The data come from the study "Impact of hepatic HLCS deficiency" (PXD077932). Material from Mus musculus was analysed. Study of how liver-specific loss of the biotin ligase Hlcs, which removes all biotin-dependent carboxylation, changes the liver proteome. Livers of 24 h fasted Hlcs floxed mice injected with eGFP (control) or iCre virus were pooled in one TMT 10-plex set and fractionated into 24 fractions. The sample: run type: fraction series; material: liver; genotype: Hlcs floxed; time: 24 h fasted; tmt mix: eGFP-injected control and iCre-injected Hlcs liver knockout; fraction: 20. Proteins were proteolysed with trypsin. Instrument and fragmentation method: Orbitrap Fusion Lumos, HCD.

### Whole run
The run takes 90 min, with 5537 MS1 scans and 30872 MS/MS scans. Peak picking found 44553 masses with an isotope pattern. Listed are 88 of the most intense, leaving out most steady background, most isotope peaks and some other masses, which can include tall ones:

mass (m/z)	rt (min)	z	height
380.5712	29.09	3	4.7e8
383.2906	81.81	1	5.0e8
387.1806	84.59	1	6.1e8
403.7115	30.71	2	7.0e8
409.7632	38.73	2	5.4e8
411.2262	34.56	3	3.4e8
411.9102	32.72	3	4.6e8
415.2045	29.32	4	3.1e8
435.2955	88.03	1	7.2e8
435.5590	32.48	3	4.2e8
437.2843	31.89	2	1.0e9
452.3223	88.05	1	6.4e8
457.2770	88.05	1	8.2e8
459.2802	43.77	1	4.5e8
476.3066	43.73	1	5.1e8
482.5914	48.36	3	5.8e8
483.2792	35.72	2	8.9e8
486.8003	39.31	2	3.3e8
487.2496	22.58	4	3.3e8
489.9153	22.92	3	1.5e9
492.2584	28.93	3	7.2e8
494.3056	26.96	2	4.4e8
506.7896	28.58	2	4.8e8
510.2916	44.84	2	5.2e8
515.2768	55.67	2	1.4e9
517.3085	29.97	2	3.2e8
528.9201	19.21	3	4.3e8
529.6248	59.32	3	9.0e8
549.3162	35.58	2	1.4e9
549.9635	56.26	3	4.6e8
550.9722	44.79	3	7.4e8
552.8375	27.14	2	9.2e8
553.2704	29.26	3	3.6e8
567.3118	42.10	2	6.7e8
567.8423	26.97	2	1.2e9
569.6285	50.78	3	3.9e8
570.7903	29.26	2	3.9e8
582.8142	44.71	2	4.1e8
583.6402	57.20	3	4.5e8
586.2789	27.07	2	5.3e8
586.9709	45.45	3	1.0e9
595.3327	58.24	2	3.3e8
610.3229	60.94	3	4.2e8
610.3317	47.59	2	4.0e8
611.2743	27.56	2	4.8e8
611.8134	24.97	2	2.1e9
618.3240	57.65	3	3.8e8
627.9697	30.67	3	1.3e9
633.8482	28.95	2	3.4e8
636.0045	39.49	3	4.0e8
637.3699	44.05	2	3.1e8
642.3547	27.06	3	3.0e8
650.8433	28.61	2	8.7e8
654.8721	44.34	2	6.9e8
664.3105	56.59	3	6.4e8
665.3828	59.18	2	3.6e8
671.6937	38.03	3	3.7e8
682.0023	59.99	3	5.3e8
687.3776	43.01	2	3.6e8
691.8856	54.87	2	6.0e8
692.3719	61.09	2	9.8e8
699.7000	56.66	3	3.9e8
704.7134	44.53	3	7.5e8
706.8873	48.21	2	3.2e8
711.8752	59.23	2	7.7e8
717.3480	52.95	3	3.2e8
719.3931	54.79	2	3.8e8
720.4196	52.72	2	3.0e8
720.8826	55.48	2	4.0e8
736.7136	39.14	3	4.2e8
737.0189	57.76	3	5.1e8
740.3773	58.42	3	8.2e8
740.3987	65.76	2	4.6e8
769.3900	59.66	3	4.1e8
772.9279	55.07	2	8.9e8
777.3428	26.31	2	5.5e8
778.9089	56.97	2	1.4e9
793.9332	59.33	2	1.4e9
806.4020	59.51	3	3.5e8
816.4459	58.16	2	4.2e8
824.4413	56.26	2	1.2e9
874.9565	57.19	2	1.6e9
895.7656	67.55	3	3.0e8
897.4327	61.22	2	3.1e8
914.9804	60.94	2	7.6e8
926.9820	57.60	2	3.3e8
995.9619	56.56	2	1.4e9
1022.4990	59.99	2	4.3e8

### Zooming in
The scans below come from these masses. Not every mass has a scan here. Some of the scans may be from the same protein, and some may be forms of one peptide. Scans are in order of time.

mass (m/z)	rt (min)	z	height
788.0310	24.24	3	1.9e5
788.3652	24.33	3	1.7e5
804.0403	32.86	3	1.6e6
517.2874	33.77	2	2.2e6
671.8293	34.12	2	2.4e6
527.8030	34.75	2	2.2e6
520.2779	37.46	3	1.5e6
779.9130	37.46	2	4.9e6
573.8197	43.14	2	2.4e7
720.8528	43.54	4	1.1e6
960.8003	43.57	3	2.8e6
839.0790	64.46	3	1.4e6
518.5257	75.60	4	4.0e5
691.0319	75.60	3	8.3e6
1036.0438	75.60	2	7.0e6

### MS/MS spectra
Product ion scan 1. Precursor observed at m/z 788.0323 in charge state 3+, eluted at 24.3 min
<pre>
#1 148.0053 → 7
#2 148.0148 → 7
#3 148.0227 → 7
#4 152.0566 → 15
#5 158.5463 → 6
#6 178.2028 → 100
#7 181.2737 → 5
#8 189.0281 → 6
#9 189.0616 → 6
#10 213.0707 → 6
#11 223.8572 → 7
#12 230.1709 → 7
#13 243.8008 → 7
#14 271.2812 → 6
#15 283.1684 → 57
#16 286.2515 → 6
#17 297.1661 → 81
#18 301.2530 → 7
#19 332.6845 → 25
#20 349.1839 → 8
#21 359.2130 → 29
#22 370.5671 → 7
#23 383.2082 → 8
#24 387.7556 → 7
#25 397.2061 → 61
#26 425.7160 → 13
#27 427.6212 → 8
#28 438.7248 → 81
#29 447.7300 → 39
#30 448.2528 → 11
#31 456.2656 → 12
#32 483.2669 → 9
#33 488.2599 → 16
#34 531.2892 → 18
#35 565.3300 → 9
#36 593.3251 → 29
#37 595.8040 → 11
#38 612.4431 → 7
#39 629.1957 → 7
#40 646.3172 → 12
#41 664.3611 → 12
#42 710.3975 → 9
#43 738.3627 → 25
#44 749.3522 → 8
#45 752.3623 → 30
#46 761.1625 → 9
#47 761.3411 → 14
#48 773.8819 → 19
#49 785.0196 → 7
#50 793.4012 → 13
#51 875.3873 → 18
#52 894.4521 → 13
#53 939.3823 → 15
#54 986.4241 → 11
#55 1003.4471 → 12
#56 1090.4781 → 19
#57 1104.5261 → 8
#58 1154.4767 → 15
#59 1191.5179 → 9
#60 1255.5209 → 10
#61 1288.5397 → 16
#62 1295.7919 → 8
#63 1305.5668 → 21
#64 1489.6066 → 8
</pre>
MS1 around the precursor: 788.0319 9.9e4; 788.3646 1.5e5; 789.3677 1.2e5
What it could be: {"(tmt)-EPHAETVNTSQNDDM(ox)VSSR": 0.99}
Assignments: 297.1661 -> b(3)^2, 438.7248 -> b(6)-H2O^2, 397.2061 -> b(5)^2, 447.7300 -> b(6)^2, 359.2130 -> b(1), 593.3251 -> b(3), 332.6845 -> b(4)^2, 1305.5668 -> y(12)-CH4SO, 1090.4781 -> y(10)-CH4SO, 875.3873 -> y(8)-CH4SO, 531.2892 -> y(5)-CH4SO, 488.2599 -> b(7)-H2O^2, 939.3823 -> y(8), 1154.4767 -> y(10), 761.3411 -> y(7)-CH4SO, 793.4012 -> b(5), 894.4521 -> b(6), 456.2656 -> b(2), 646.3172 -> y(6)-CH4SO, 1003.4471 -> y(9)-CH4SO, 664.3611 -> b(4), 595.8040 -> b(9)-H2O^2, 448.2528 -> y(4), 1255.5209 -> y(11), 1191.5179 -> y(11)-CH4SO, 565.3300 -> a(3), 349.1839 -> y(3), 230.1709 -> intact tag

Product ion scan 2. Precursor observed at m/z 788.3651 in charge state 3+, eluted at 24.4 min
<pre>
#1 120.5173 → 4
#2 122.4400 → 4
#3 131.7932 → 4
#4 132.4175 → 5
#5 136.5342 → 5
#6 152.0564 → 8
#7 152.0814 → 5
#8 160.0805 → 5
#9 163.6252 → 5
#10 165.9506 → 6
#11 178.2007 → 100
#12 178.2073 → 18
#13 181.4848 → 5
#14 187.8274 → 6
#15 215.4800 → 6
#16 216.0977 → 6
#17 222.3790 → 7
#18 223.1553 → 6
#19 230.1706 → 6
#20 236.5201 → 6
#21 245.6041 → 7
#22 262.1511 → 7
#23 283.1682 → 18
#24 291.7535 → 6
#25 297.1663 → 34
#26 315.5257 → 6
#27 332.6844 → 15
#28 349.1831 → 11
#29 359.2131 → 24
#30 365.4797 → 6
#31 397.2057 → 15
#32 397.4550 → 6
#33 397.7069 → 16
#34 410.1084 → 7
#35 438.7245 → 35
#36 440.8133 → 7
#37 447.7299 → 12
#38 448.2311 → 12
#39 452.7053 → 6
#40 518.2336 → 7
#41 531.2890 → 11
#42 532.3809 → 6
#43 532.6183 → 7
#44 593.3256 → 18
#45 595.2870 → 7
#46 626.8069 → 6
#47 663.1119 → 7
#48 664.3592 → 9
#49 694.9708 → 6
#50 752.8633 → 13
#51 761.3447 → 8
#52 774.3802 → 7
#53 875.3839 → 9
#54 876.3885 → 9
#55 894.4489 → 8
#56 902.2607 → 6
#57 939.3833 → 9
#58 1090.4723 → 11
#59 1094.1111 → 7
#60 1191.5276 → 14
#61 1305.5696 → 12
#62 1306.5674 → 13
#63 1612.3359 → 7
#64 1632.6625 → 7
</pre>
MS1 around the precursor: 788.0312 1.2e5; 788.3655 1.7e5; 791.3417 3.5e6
What it could be: {"(tmt)-EPHAETVNTSQNDDM(ox)VSSR selected as M+1": 0.99}
Assignments: 438.7245 -> b(6)-H2O^2, 297.1663 -> b(3)^2, 359.2131 -> b(1), 593.3256 -> b(3), 397.7069 -> b(5)^2 13C, 332.6844 -> b(4)^2, 397.2057 -> b(5)^2, 1191.5276 -> y(11)-CH4SO, 1306.5674 -> y(12)-CH4SO 13C, 1305.5696 -> y(12)-CH4SO, 448.2311 -> b(6)^2 13C, 447.7299 -> b(6)^2, 531.2890 -> y(5)-CH4SO, 1090.4723 -> y(10)-CH4SO, 349.1831 -> y(3), 664.3592 -> b(4), 876.3885 -> y(8)-CH4SO 13C, 875.3839 -> y(8)-CH4SO, 939.3833 -> y(8), 761.3447 -> y(7)-CH4SO, 894.4489 -> b(6), 262.1511 -> y(2), 595.2870 -> y(5), 230.1706 -> intact tag

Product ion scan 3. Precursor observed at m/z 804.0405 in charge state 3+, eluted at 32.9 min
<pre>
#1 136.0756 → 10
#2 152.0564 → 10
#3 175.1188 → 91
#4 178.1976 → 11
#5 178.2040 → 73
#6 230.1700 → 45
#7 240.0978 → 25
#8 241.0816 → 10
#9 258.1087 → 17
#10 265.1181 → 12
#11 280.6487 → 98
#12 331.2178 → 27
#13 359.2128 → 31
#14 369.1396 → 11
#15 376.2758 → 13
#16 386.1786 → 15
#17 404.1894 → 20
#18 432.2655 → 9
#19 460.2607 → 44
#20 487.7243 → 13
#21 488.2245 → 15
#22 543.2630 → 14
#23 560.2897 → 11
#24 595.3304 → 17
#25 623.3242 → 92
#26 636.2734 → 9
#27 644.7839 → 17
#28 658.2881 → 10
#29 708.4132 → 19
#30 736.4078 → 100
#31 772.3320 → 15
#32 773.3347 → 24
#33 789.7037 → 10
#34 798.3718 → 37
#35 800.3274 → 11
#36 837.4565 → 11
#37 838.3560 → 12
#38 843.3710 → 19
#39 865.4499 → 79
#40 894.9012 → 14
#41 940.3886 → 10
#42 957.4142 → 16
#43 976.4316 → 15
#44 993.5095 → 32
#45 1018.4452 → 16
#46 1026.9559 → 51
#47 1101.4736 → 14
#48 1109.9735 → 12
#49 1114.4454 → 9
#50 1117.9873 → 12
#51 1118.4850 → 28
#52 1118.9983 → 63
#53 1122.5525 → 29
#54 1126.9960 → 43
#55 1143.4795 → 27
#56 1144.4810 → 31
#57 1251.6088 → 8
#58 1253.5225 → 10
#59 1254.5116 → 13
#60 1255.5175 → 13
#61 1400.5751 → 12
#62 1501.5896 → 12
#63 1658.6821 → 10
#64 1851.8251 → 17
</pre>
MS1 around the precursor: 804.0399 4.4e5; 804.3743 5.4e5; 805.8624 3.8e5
What it could be: {"(tmt)-ETYIEQEQGENANDRNDR": 0.99}
Assignments: 736.4078 -> b(4), 280.6487 -> y(4)^2, 623.3242 -> b(3), 175.1188 -> y(1), 865.4499 -> b(5), 230.1700 -> intact tag, 460.2607 -> b(2), 798.3718 -> precursor-NH3^3, 993.5095 -> b(6), 359.2128 -> b(1), 1144.4810 -> y(10)-NH3 13C, 1122.5525 -> b(7), 1143.4795 -> y(10)-NH3, 331.2178 -> a(1), 240.0978 -> EQ-H2O internal, 773.3347 -> y(13)^2, 404.1894 -> y(3), 708.4132 -> a(4), 843.3710 -> y(7)-NH3, 644.7839 -> y(11)^2, 258.1087 -> EQ internal, 595.3304 -> a(3), 957.4142 -> y(8)-NH3, 386.1786 -> y(3)-H2O, 772.3320 -> y(6)-NH3, 488.2245 -> y(8)^2 13C, 543.2630 -> y(4)-NH3, 487.7243 -> y(8)^2, 265.1181 -> TY internal, 1400.5751 -> y(12)-NH3, 837.4565 -> a(5), 560.2897 -> y(4), 658.2881 -> y(5)-NH3, 136.0756 -> Y immonium, 636.2734 -> y(11)-NH3^2, 432.2655 -> a(2)

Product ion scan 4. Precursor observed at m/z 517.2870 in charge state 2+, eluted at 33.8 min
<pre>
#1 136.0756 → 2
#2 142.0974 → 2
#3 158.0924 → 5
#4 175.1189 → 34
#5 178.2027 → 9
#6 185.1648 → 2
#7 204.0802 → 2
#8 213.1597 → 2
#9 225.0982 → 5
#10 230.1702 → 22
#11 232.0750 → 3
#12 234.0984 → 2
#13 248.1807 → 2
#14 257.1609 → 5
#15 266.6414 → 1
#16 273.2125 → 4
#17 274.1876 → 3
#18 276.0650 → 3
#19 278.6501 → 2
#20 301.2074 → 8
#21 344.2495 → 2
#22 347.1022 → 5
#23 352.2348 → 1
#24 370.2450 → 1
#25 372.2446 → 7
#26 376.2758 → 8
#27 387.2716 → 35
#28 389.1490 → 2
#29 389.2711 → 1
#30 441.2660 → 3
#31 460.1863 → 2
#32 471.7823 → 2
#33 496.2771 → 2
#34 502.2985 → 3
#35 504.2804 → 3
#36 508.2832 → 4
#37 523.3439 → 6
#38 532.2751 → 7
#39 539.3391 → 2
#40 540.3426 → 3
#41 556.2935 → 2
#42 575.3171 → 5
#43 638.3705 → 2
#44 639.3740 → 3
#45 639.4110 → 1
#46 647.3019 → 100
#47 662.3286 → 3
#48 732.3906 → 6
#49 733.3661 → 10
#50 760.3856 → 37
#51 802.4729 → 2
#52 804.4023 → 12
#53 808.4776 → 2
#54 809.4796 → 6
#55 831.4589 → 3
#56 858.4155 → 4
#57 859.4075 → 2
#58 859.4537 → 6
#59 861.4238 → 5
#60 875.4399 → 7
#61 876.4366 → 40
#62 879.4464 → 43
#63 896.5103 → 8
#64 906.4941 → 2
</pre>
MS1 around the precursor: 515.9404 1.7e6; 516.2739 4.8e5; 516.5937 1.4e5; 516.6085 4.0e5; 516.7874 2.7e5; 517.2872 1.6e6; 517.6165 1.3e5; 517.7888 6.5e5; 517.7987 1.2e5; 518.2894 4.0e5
What it could be: {"(tmt)-AAC(cam)DLVR": 0.99}
Assignments: 647.3019 -> b(4), 760.3856 -> b(5), 387.2716 -> y(3), 175.1189 -> y(1), 230.1702 -> intact tag, 733.3661 -> y(6), 301.2074 -> b(1), 372.2446 -> b(2), 532.2751 -> b(3), 859.4537 -> b(6), 732.3906 -> a(5), 257.1609 -> y(2)-NH3, 158.0924 -> y(1)-NH3, 347.1022 -> AC(cam)D internal, 273.2125 -> a(1), 508.2832 -> precursor-H2O^2, 662.3286 -> y(5), 274.1876 -> y(2), 831.4589 -> a(6), 502.2985 -> y(4), 232.0750 -> AC(cam) internal, 276.0650 -> C(cam)D internal, 504.2804 -> a(3), 185.1648 -> LV-CO internal, 204.0802 -> AC(cam)-CO internal, 213.1597 -> LV internal, 389.1490 -> C(cam)DL internal, 460.1863 -> AC(cam)DL internal, 344.2495 -> a(2), 370.2450 -> y(3)-NH3

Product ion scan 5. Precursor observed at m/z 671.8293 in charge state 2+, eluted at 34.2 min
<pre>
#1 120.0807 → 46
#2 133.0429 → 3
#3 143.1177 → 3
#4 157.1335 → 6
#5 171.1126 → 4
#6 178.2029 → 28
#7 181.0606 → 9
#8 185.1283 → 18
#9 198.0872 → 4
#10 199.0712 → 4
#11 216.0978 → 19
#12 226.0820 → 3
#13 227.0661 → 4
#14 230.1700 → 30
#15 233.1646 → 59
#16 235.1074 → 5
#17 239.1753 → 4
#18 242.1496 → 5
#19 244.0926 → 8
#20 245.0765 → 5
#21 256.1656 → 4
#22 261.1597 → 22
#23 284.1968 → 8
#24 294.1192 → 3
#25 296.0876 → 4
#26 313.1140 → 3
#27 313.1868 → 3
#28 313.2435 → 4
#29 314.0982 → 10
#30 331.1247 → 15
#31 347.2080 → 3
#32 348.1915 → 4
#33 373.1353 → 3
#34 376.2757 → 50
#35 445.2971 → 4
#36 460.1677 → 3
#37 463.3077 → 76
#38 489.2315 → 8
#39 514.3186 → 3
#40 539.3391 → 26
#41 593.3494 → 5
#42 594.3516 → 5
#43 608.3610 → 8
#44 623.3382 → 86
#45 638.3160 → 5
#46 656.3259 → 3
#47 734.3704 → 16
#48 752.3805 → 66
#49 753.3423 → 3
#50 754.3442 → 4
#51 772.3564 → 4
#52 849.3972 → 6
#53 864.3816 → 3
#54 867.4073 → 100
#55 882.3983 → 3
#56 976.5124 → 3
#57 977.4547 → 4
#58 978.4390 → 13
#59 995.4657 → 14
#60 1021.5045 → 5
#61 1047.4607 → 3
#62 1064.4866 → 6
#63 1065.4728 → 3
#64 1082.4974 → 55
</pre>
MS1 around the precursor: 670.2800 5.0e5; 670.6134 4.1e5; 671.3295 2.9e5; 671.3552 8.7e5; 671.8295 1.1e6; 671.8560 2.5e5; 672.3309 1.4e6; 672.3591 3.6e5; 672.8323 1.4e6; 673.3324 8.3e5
What it could be: {"LFSQDEC(cam)SK(tmt)": 0.99}
Assignments: 867.4073 -> y(5), 623.3382 -> y(3), 463.3077 -> y(2), 752.3805 -> y(4), 233.1646 -> a(2), 1082.4974 -> y(7), 376.2757 -> y(1), 120.0807 -> F immonium, 230.1700 -> intact tag, 261.1597 -> b(2), 216.0978 -> SQ internal, 734.3704 -> y(4)-H2O, 331.1247 -> SQD internal, 995.4657 -> y(6), 978.4390 -> y(6)-NH3, 244.0926 -> QD internal, 489.2315 -> y(6)-H2O^2, 1064.4866 -> y(7)-H2O, 849.3972 -> y(5)-H2O, 235.1074 -> FS internal, 245.0765 -> DE internal, 977.4547 -> y(6)-H2O, 227.0661 -> DE-H2O internal, 198.0872 -> SQ-H2O internal, 348.1915 -> b(3), 445.2971 -> y(2)-H2O, 313.1140 -> SQD-H2O internal, 373.1353 -> QDE internal, 133.0429 -> C(cam) immonium, 1065.4728 -> y(7)-NH3, 460.1677 -> SQDE internal

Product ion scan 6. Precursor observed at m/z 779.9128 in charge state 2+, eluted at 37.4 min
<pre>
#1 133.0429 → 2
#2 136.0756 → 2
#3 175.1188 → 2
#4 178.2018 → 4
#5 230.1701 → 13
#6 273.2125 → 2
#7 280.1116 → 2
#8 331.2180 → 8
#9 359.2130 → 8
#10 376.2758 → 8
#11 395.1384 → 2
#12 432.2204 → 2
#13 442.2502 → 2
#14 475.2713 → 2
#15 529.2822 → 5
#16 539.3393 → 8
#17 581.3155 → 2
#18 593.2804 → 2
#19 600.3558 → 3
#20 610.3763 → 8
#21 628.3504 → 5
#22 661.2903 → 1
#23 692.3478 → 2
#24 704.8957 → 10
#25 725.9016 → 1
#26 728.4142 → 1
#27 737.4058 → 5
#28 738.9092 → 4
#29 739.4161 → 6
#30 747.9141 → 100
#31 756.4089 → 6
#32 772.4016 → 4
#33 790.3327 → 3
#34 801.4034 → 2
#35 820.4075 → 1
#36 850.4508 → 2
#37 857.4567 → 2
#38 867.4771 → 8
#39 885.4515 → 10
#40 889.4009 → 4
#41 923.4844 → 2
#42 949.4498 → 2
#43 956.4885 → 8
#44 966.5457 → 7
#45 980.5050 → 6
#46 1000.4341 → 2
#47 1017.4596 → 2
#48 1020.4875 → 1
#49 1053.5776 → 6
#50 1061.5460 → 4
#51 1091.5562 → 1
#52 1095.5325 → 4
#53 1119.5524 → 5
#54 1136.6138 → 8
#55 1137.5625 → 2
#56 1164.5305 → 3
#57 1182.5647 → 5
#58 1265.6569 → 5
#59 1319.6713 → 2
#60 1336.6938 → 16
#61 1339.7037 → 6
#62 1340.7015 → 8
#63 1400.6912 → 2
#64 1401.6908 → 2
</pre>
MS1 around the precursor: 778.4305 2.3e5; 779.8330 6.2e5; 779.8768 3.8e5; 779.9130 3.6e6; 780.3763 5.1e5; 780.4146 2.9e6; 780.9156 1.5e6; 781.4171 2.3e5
What it could be: {"(tmt)-EM(ox)SVQEAYK(tmt)": 0.99}
Assignments: 747.9141 -> precursor-CH4SO^2, 230.1701 -> intact tag, 885.4515 -> b(6)-CH4SO, 610.3763 -> y(3), 956.4885 -> b(7)-CH4SO, 331.2180 -> a(1), 359.2130 -> b(1), 867.4771 -> y(5), 376.2758 -> y(1), 539.3393 -> y(2), 1136.6138 -> y(8)-CH4SO, 966.5457 -> y(6), 756.4089 -> b(5)-CH4SO, 739.4161 -> y(4), 1053.5776 -> y(7), 529.2822 -> b(3)-CH4SO, 628.3504 -> b(4)-CH4SO, 1119.5524 -> b(8)-CH4SO, 442.2502 -> b(2)-CH4SO, 136.0756 -> Y immonium, 850.4508 -> y(5)-NH3, 949.4498 -> b(6), 692.3478 -> b(4), 593.2804 -> b(3), 820.4075 -> b(5), 1020.4875 -> b(7)

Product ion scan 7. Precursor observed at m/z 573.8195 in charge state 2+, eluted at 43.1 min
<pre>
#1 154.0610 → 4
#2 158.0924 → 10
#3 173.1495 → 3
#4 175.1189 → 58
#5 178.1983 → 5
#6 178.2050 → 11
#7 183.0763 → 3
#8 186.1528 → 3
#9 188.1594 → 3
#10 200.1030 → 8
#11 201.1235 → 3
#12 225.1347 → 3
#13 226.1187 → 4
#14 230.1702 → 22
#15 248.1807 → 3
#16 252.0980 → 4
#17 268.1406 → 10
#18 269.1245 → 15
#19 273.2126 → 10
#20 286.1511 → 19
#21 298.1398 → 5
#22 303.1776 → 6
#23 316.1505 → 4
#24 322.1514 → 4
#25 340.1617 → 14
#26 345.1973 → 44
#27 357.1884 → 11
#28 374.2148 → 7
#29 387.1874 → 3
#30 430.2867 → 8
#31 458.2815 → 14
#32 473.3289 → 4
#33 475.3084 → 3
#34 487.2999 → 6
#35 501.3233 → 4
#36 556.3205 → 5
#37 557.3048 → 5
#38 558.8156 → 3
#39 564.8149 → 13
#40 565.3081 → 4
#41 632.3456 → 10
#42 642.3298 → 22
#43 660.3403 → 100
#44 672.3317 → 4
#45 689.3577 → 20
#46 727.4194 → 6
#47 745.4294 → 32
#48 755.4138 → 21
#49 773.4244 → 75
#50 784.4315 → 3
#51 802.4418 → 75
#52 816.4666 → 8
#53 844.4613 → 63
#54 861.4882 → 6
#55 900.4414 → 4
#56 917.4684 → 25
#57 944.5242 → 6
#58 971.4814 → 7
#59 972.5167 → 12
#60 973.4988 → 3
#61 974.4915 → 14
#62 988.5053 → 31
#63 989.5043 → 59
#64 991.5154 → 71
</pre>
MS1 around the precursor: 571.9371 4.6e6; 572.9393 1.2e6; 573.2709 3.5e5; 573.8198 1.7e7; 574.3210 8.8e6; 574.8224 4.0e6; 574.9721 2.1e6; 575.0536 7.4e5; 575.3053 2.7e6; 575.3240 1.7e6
What it could be: {"(tmt)-DIDSLAQR": 0.99}
Assignments: 660.3403 -> b(4), 802.4418 -> y(7), 773.4244 -> b(5), 844.4613 -> b(6), 175.1189 -> y(1), 345.1973 -> b(1), 745.4294 -> a(5), 642.3298 -> b(4)-H2O, 230.1702 -> intact tag, 755.4138 -> b(5)-H2O, 689.3577 -> y(6), 286.1511 -> y(2)-NH3, 458.2815 -> b(2), 564.8149 -> precursor-H2O^2, 972.5167 -> b(7), 357.1884 -> y(3)-NH3, 158.0924 -> y(1)-NH3, 632.3456 -> a(4), 430.2867 -> a(2), 200.1030 -> AQ internal, 816.4666 -> a(6), 374.2148 -> y(3), 487.2999 -> y(4), 303.1776 -> y(2), 944.5242 -> a(7), 556.3205 -> y(5)-H2O, 557.3048 -> y(5)-NH3, 298.1398 -> IDS-H2O internal, 565.3081 -> precursor-NH3^2, 672.3317 -> y(6)-NH3, 316.1505 -> IDS internal, 784.4315 -> y(7)-H2O, 201.1235 -> SL internal, 387.1874 -> DSLA internal

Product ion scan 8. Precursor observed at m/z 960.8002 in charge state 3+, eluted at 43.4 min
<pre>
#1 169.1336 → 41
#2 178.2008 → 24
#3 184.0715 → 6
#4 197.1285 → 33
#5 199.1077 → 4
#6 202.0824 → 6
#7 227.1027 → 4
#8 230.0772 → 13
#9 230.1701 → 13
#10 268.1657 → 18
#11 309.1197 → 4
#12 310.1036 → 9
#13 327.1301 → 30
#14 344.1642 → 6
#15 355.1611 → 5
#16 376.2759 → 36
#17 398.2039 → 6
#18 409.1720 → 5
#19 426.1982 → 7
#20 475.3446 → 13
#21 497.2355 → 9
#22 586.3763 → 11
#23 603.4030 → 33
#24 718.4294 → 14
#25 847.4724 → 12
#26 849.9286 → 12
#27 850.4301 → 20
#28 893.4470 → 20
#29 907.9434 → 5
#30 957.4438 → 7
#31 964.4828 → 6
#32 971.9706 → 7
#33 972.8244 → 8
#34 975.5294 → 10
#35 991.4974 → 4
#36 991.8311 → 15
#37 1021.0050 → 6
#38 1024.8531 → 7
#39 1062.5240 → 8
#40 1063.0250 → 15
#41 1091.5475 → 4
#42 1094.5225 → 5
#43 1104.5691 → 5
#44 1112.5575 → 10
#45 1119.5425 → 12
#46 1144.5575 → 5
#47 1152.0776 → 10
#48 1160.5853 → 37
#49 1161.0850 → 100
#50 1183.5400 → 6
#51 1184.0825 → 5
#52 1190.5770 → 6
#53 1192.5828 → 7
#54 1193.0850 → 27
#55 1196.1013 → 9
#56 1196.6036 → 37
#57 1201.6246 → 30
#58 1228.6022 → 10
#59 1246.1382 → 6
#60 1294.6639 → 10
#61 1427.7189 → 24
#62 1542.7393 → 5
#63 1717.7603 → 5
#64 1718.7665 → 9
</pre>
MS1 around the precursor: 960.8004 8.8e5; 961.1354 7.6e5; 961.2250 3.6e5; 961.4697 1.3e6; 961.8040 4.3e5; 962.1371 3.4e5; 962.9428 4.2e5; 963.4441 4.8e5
What it could be: {"NDPVAPVM(ox)VQDRDPEPEQEDQVK(tmt)": 0.99}
Assignments: 1160.5853 -> y(18)-CH4SO^2, 376.2759 -> y(1), 603.4030 -> y(3), 327.1301 -> b(3), 1201.6246 -> y(8), 1427.7189 -> y(10), 850.4301 -> y(12)^2 13C, 268.1657 -> PVA internal, 1063.0250 -> y(16)-CH4SO^2 13C, 718.4294 -> y(4), 475.3446 -> y(2), 230.1701 -> intact tag, 230.0772 -> b(2), 849.9286 -> y(12)^2, 847.4724 -> y(5), 586.3763 -> y(3)-NH3, 975.5294 -> y(6), 310.1036 -> b(3)-NH3, 497.2355 -> b(5), 1062.5240 -> y(16)-CH4SO^2, 426.1982 -> b(4), 1192.5828 -> y(18)^2, 398.2039 -> a(4), 202.0824 -> a(2), 344.1642 -> PVM(ox) internal, 1021.0050 -> y(15)^2, 355.1611 -> PEQ internal, 1104.5691 -> y(7), 1542.7393 -> y(11), 409.1720 -> b(4)-NH3, 1094.5225 -> y(16)^2, 309.1197 -> b(3)-H2O

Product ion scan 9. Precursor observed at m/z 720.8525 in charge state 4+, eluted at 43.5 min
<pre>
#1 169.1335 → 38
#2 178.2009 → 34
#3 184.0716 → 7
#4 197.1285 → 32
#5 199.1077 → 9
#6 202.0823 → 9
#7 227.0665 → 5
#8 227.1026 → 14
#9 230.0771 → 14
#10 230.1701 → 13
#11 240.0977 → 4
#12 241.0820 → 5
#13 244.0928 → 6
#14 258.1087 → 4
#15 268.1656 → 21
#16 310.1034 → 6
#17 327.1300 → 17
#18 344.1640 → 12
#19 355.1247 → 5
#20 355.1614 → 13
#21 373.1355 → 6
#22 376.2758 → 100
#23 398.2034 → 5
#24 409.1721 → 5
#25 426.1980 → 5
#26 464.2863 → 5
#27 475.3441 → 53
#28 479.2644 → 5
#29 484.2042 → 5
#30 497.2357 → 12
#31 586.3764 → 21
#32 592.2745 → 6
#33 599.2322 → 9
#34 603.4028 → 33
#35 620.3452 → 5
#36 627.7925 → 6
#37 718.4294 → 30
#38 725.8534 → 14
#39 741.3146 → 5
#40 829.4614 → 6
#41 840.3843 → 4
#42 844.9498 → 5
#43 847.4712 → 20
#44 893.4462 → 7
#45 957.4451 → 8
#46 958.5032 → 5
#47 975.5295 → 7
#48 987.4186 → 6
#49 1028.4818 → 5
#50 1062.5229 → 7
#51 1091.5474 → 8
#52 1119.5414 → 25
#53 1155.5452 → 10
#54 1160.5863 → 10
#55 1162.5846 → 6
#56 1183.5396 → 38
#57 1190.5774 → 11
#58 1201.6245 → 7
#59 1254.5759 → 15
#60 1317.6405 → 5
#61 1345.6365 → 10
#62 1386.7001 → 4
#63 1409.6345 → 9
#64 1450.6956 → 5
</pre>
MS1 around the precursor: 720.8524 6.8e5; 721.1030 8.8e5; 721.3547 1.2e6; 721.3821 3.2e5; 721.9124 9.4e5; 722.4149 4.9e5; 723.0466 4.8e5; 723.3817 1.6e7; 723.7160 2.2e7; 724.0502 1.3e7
Same neutral mass as scan 8, at another charge and at about the same time. Shared peaks include scan 8's b(5), y(1), y(2), y(3), y(4), y(5), y(6) and y(8).
What it could be: {"NDPVAPVM(ox)VQDRDPEPEQEDQVK(tmt)": 0.85, "NDPVAP(ox)VMVQDRDPEPEQEDQVK(tmt)": 0.10}
The fragments leave the site open.
Assignments, taking the likeliest candidate: 376.2758 -> y(1), 475.3441 -> y(2), 169.1335 -> PV-CO internal, 603.4028 -> y(3), 197.1285 -> PV internal, 718.4294 -> y(4), 268.1656 -> PVA internal, 586.3764 -> y(3)-NH3, 847.4712 -> y(5), 327.1300 -> b(3), 230.0771 -> b(2), 227.1026 -> PE internal, 230.1701 -> intact tag, 355.1614 -> PEQ internal, 344.1640 -> PVM(ox) internal, 497.2357 -> b(5), 202.0823 -> a(2), 199.1077 -> PE-CO internal, 599.2322 -> PEQED internal, 975.5295 -> y(6), 1201.6245 -> y(8), 244.0928 -> QD internal, 373.1355 -> QED internal, 310.1034 -> b(3)-NH3, 829.4614 -> y(5)-H2O, 479.2644 -> y(6)-H2O^2, 1317.6405 -> y(21)-NH3^2, 409.1721 -> b(4)-NH3, 355.1247 -> QED-H2O internal, 958.5032 -> y(6)-NH3, 484.2042 -> EPEQ internal, 464.2863 -> PVAPV internal, 398.2034 -> a(4), 426.1980 -> b(4), 240.0977 -> EQ-H2O internal, 840.3843 -> b(8), 258.1087 -> EQ internal

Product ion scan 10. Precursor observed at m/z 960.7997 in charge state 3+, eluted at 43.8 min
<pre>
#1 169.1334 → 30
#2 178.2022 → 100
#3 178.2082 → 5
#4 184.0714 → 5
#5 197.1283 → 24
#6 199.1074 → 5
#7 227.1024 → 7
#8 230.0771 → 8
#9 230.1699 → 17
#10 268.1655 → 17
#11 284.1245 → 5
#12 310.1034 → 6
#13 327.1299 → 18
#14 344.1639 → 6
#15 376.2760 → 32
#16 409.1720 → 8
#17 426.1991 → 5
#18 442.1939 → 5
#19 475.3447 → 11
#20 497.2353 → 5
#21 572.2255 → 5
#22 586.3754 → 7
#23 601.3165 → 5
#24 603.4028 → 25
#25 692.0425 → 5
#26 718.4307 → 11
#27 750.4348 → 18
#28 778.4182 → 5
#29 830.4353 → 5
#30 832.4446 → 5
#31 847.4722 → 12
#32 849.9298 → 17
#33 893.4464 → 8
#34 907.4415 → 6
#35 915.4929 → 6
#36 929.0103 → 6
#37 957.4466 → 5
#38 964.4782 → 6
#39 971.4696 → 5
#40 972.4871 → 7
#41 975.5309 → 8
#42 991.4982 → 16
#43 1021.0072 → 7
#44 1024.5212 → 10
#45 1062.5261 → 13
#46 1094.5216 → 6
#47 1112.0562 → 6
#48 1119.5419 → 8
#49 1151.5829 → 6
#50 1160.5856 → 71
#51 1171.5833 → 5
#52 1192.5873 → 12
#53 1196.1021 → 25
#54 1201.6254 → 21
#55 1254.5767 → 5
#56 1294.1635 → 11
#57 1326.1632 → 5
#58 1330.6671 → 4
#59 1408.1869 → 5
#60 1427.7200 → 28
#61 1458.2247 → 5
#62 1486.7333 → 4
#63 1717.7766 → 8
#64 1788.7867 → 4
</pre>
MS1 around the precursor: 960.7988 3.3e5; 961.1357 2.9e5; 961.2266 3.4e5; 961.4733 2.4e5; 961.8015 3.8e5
The same precursor as scan 8 and at about the same time. Recurring here: that scan's y(5), y(6), y(8), y(10), y(12)^2, y(15)^2, y(16)^2 and y(18)^2.
What it could be: {"NDPVAPVM(ox)VQDRDPEPEQEDQVK(tmt)": 0.99}
Assignments: 1160.5856 -> y(18)-CH4SO^2, 376.2760 -> y(1), 1427.7200 -> y(10), 603.4028 -> y(3), 1201.6254 -> y(8), 327.1299 -> b(3), 230.1699 -> intact tag, 849.9298 -> y(12)^2, 268.1655 -> PVA internal, 1062.5261 -> y(16)-CH4SO^2, 1192.5873 -> y(18)^2, 847.4722 -> y(5), 475.3447 -> y(2), 718.4307 -> y(4), 1294.1635 -> y(21)-CH4SO^2, 409.1720 -> b(4)-NH3, 230.0771 -> b(2), 975.5309 -> y(6), 1021.0072 -> y(15)^2, 586.3754 -> y(3)-NH3, 907.4415 -> y(13)^2, 1094.5216 -> y(16)^2, 310.1034 -> b(3)-NH3, 344.1639 -> PVM(ox) internal, 497.2353 -> b(5), 971.4696 -> y(14)^2, 1326.1632 -> y(21)^2, 601.3165 -> y(8)^2, 426.1991 -> b(4), 1330.6671 -> y(9), 1486.7333 -> b(14)-CH4SO

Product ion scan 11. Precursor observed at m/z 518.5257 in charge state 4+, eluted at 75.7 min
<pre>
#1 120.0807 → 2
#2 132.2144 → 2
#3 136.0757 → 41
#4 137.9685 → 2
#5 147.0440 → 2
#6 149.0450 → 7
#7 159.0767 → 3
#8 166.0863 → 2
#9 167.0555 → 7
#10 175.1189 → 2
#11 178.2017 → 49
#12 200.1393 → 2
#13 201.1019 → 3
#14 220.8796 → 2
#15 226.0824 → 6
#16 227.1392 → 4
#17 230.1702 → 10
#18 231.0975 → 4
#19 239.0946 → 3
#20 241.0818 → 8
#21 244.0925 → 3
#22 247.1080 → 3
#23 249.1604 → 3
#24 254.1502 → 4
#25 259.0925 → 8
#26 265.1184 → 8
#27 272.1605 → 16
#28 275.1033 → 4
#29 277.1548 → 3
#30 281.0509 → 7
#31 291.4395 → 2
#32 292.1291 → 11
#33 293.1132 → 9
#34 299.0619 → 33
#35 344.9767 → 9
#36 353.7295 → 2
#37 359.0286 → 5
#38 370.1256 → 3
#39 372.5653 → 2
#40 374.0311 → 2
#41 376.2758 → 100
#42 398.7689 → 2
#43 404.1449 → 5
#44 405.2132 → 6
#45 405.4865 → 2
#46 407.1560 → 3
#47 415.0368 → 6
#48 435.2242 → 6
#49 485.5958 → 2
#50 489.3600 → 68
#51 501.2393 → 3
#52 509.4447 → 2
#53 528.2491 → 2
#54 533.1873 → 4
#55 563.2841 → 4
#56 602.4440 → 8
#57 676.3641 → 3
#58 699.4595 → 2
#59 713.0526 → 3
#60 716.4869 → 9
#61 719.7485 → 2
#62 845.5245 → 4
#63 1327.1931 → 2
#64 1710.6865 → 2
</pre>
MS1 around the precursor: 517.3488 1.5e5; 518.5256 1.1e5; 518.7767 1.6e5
What it could be: {"SAIYQLEEEYENLLK(tmt)": 0.99}
Assignments: 376.2758 -> y(1), 489.3600 -> y(2), 136.0757 -> Y immonium, 272.1605 -> b(3), 292.1291 -> YQ internal, 230.1702 -> intact tag, 293.1132 -> EY internal, 716.4869 -> y(4), 602.4440 -> y(3), 259.0925 -> EE internal, 241.0818 -> EE-H2O internal, 265.1184 -> EY-CO internal, 435.2242 -> b(4), 405.2132 -> IYQ internal, 226.0824 -> EN-H2O internal, 275.1033 -> EY-H2O internal, 845.5245 -> y(5), 231.0975 -> EE-CO internal, 254.1502 -> b(3)-H2O, 563.2841 -> b(5), 676.3641 -> b(6), 277.1548 -> IY internal, 159.0767 -> b(2), 407.1560 -> YEN internal, 249.1604 -> IY-CO internal, 244.0925 -> EN internal, 699.4595 -> y(4)-NH3

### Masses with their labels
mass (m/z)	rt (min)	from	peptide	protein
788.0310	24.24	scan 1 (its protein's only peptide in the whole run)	(tmt)-EPHAETVNTSQNDDM(ox)VSSR	Ahctf1 (rests on one peptide)
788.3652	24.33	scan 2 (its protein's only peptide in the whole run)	(tmt)-EPHAETVNTSQNDDM(ox)VSSR selected as M+1	Ahctf1 (rests on one peptide)
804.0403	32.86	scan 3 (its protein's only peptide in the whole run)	(tmt)-ETYIEQEQGENANDRNDR	Dis3 (rests on one peptide)
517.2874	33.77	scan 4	(tmt)-AAC(cam)DLVR	Cse1l
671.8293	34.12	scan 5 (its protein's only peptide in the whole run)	LFSQDEC(cam)SK(tmt)	Alkbh5 (rests on one peptide)
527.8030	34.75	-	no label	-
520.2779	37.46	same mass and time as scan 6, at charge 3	(tmt)-EM(ox)SVQEAYK(tmt)	Dsp
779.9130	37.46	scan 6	(tmt)-EM(ox)SVQEAYK(tmt)	Dsp
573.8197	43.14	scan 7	(tmt)-DIDSLAQR	Lman1
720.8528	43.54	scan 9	NDPVAPVM(ox)VQDRDPEPEQEDQVK(tmt) (site uncertain)	Usp19
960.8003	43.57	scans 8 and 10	NDPVAPVM(ox)VQDRDPEPEQEDQVK(tmt)	Usp19
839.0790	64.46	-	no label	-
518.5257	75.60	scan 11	SAIYQLEEEYENLLK(tmt)	Dsp
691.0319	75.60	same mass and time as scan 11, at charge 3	SAIYQLEEEYENLLK(tmt)	Dsp
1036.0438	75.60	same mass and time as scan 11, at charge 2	SAIYQLEEEYENLLK(tmt)	Dsp

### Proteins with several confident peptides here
- Scans 6 and 11: 2 peptides of Desmoplakin (Dsp, E9Q557). These scans cover residues 258-272 and 2488-2496 of its 2883 residues.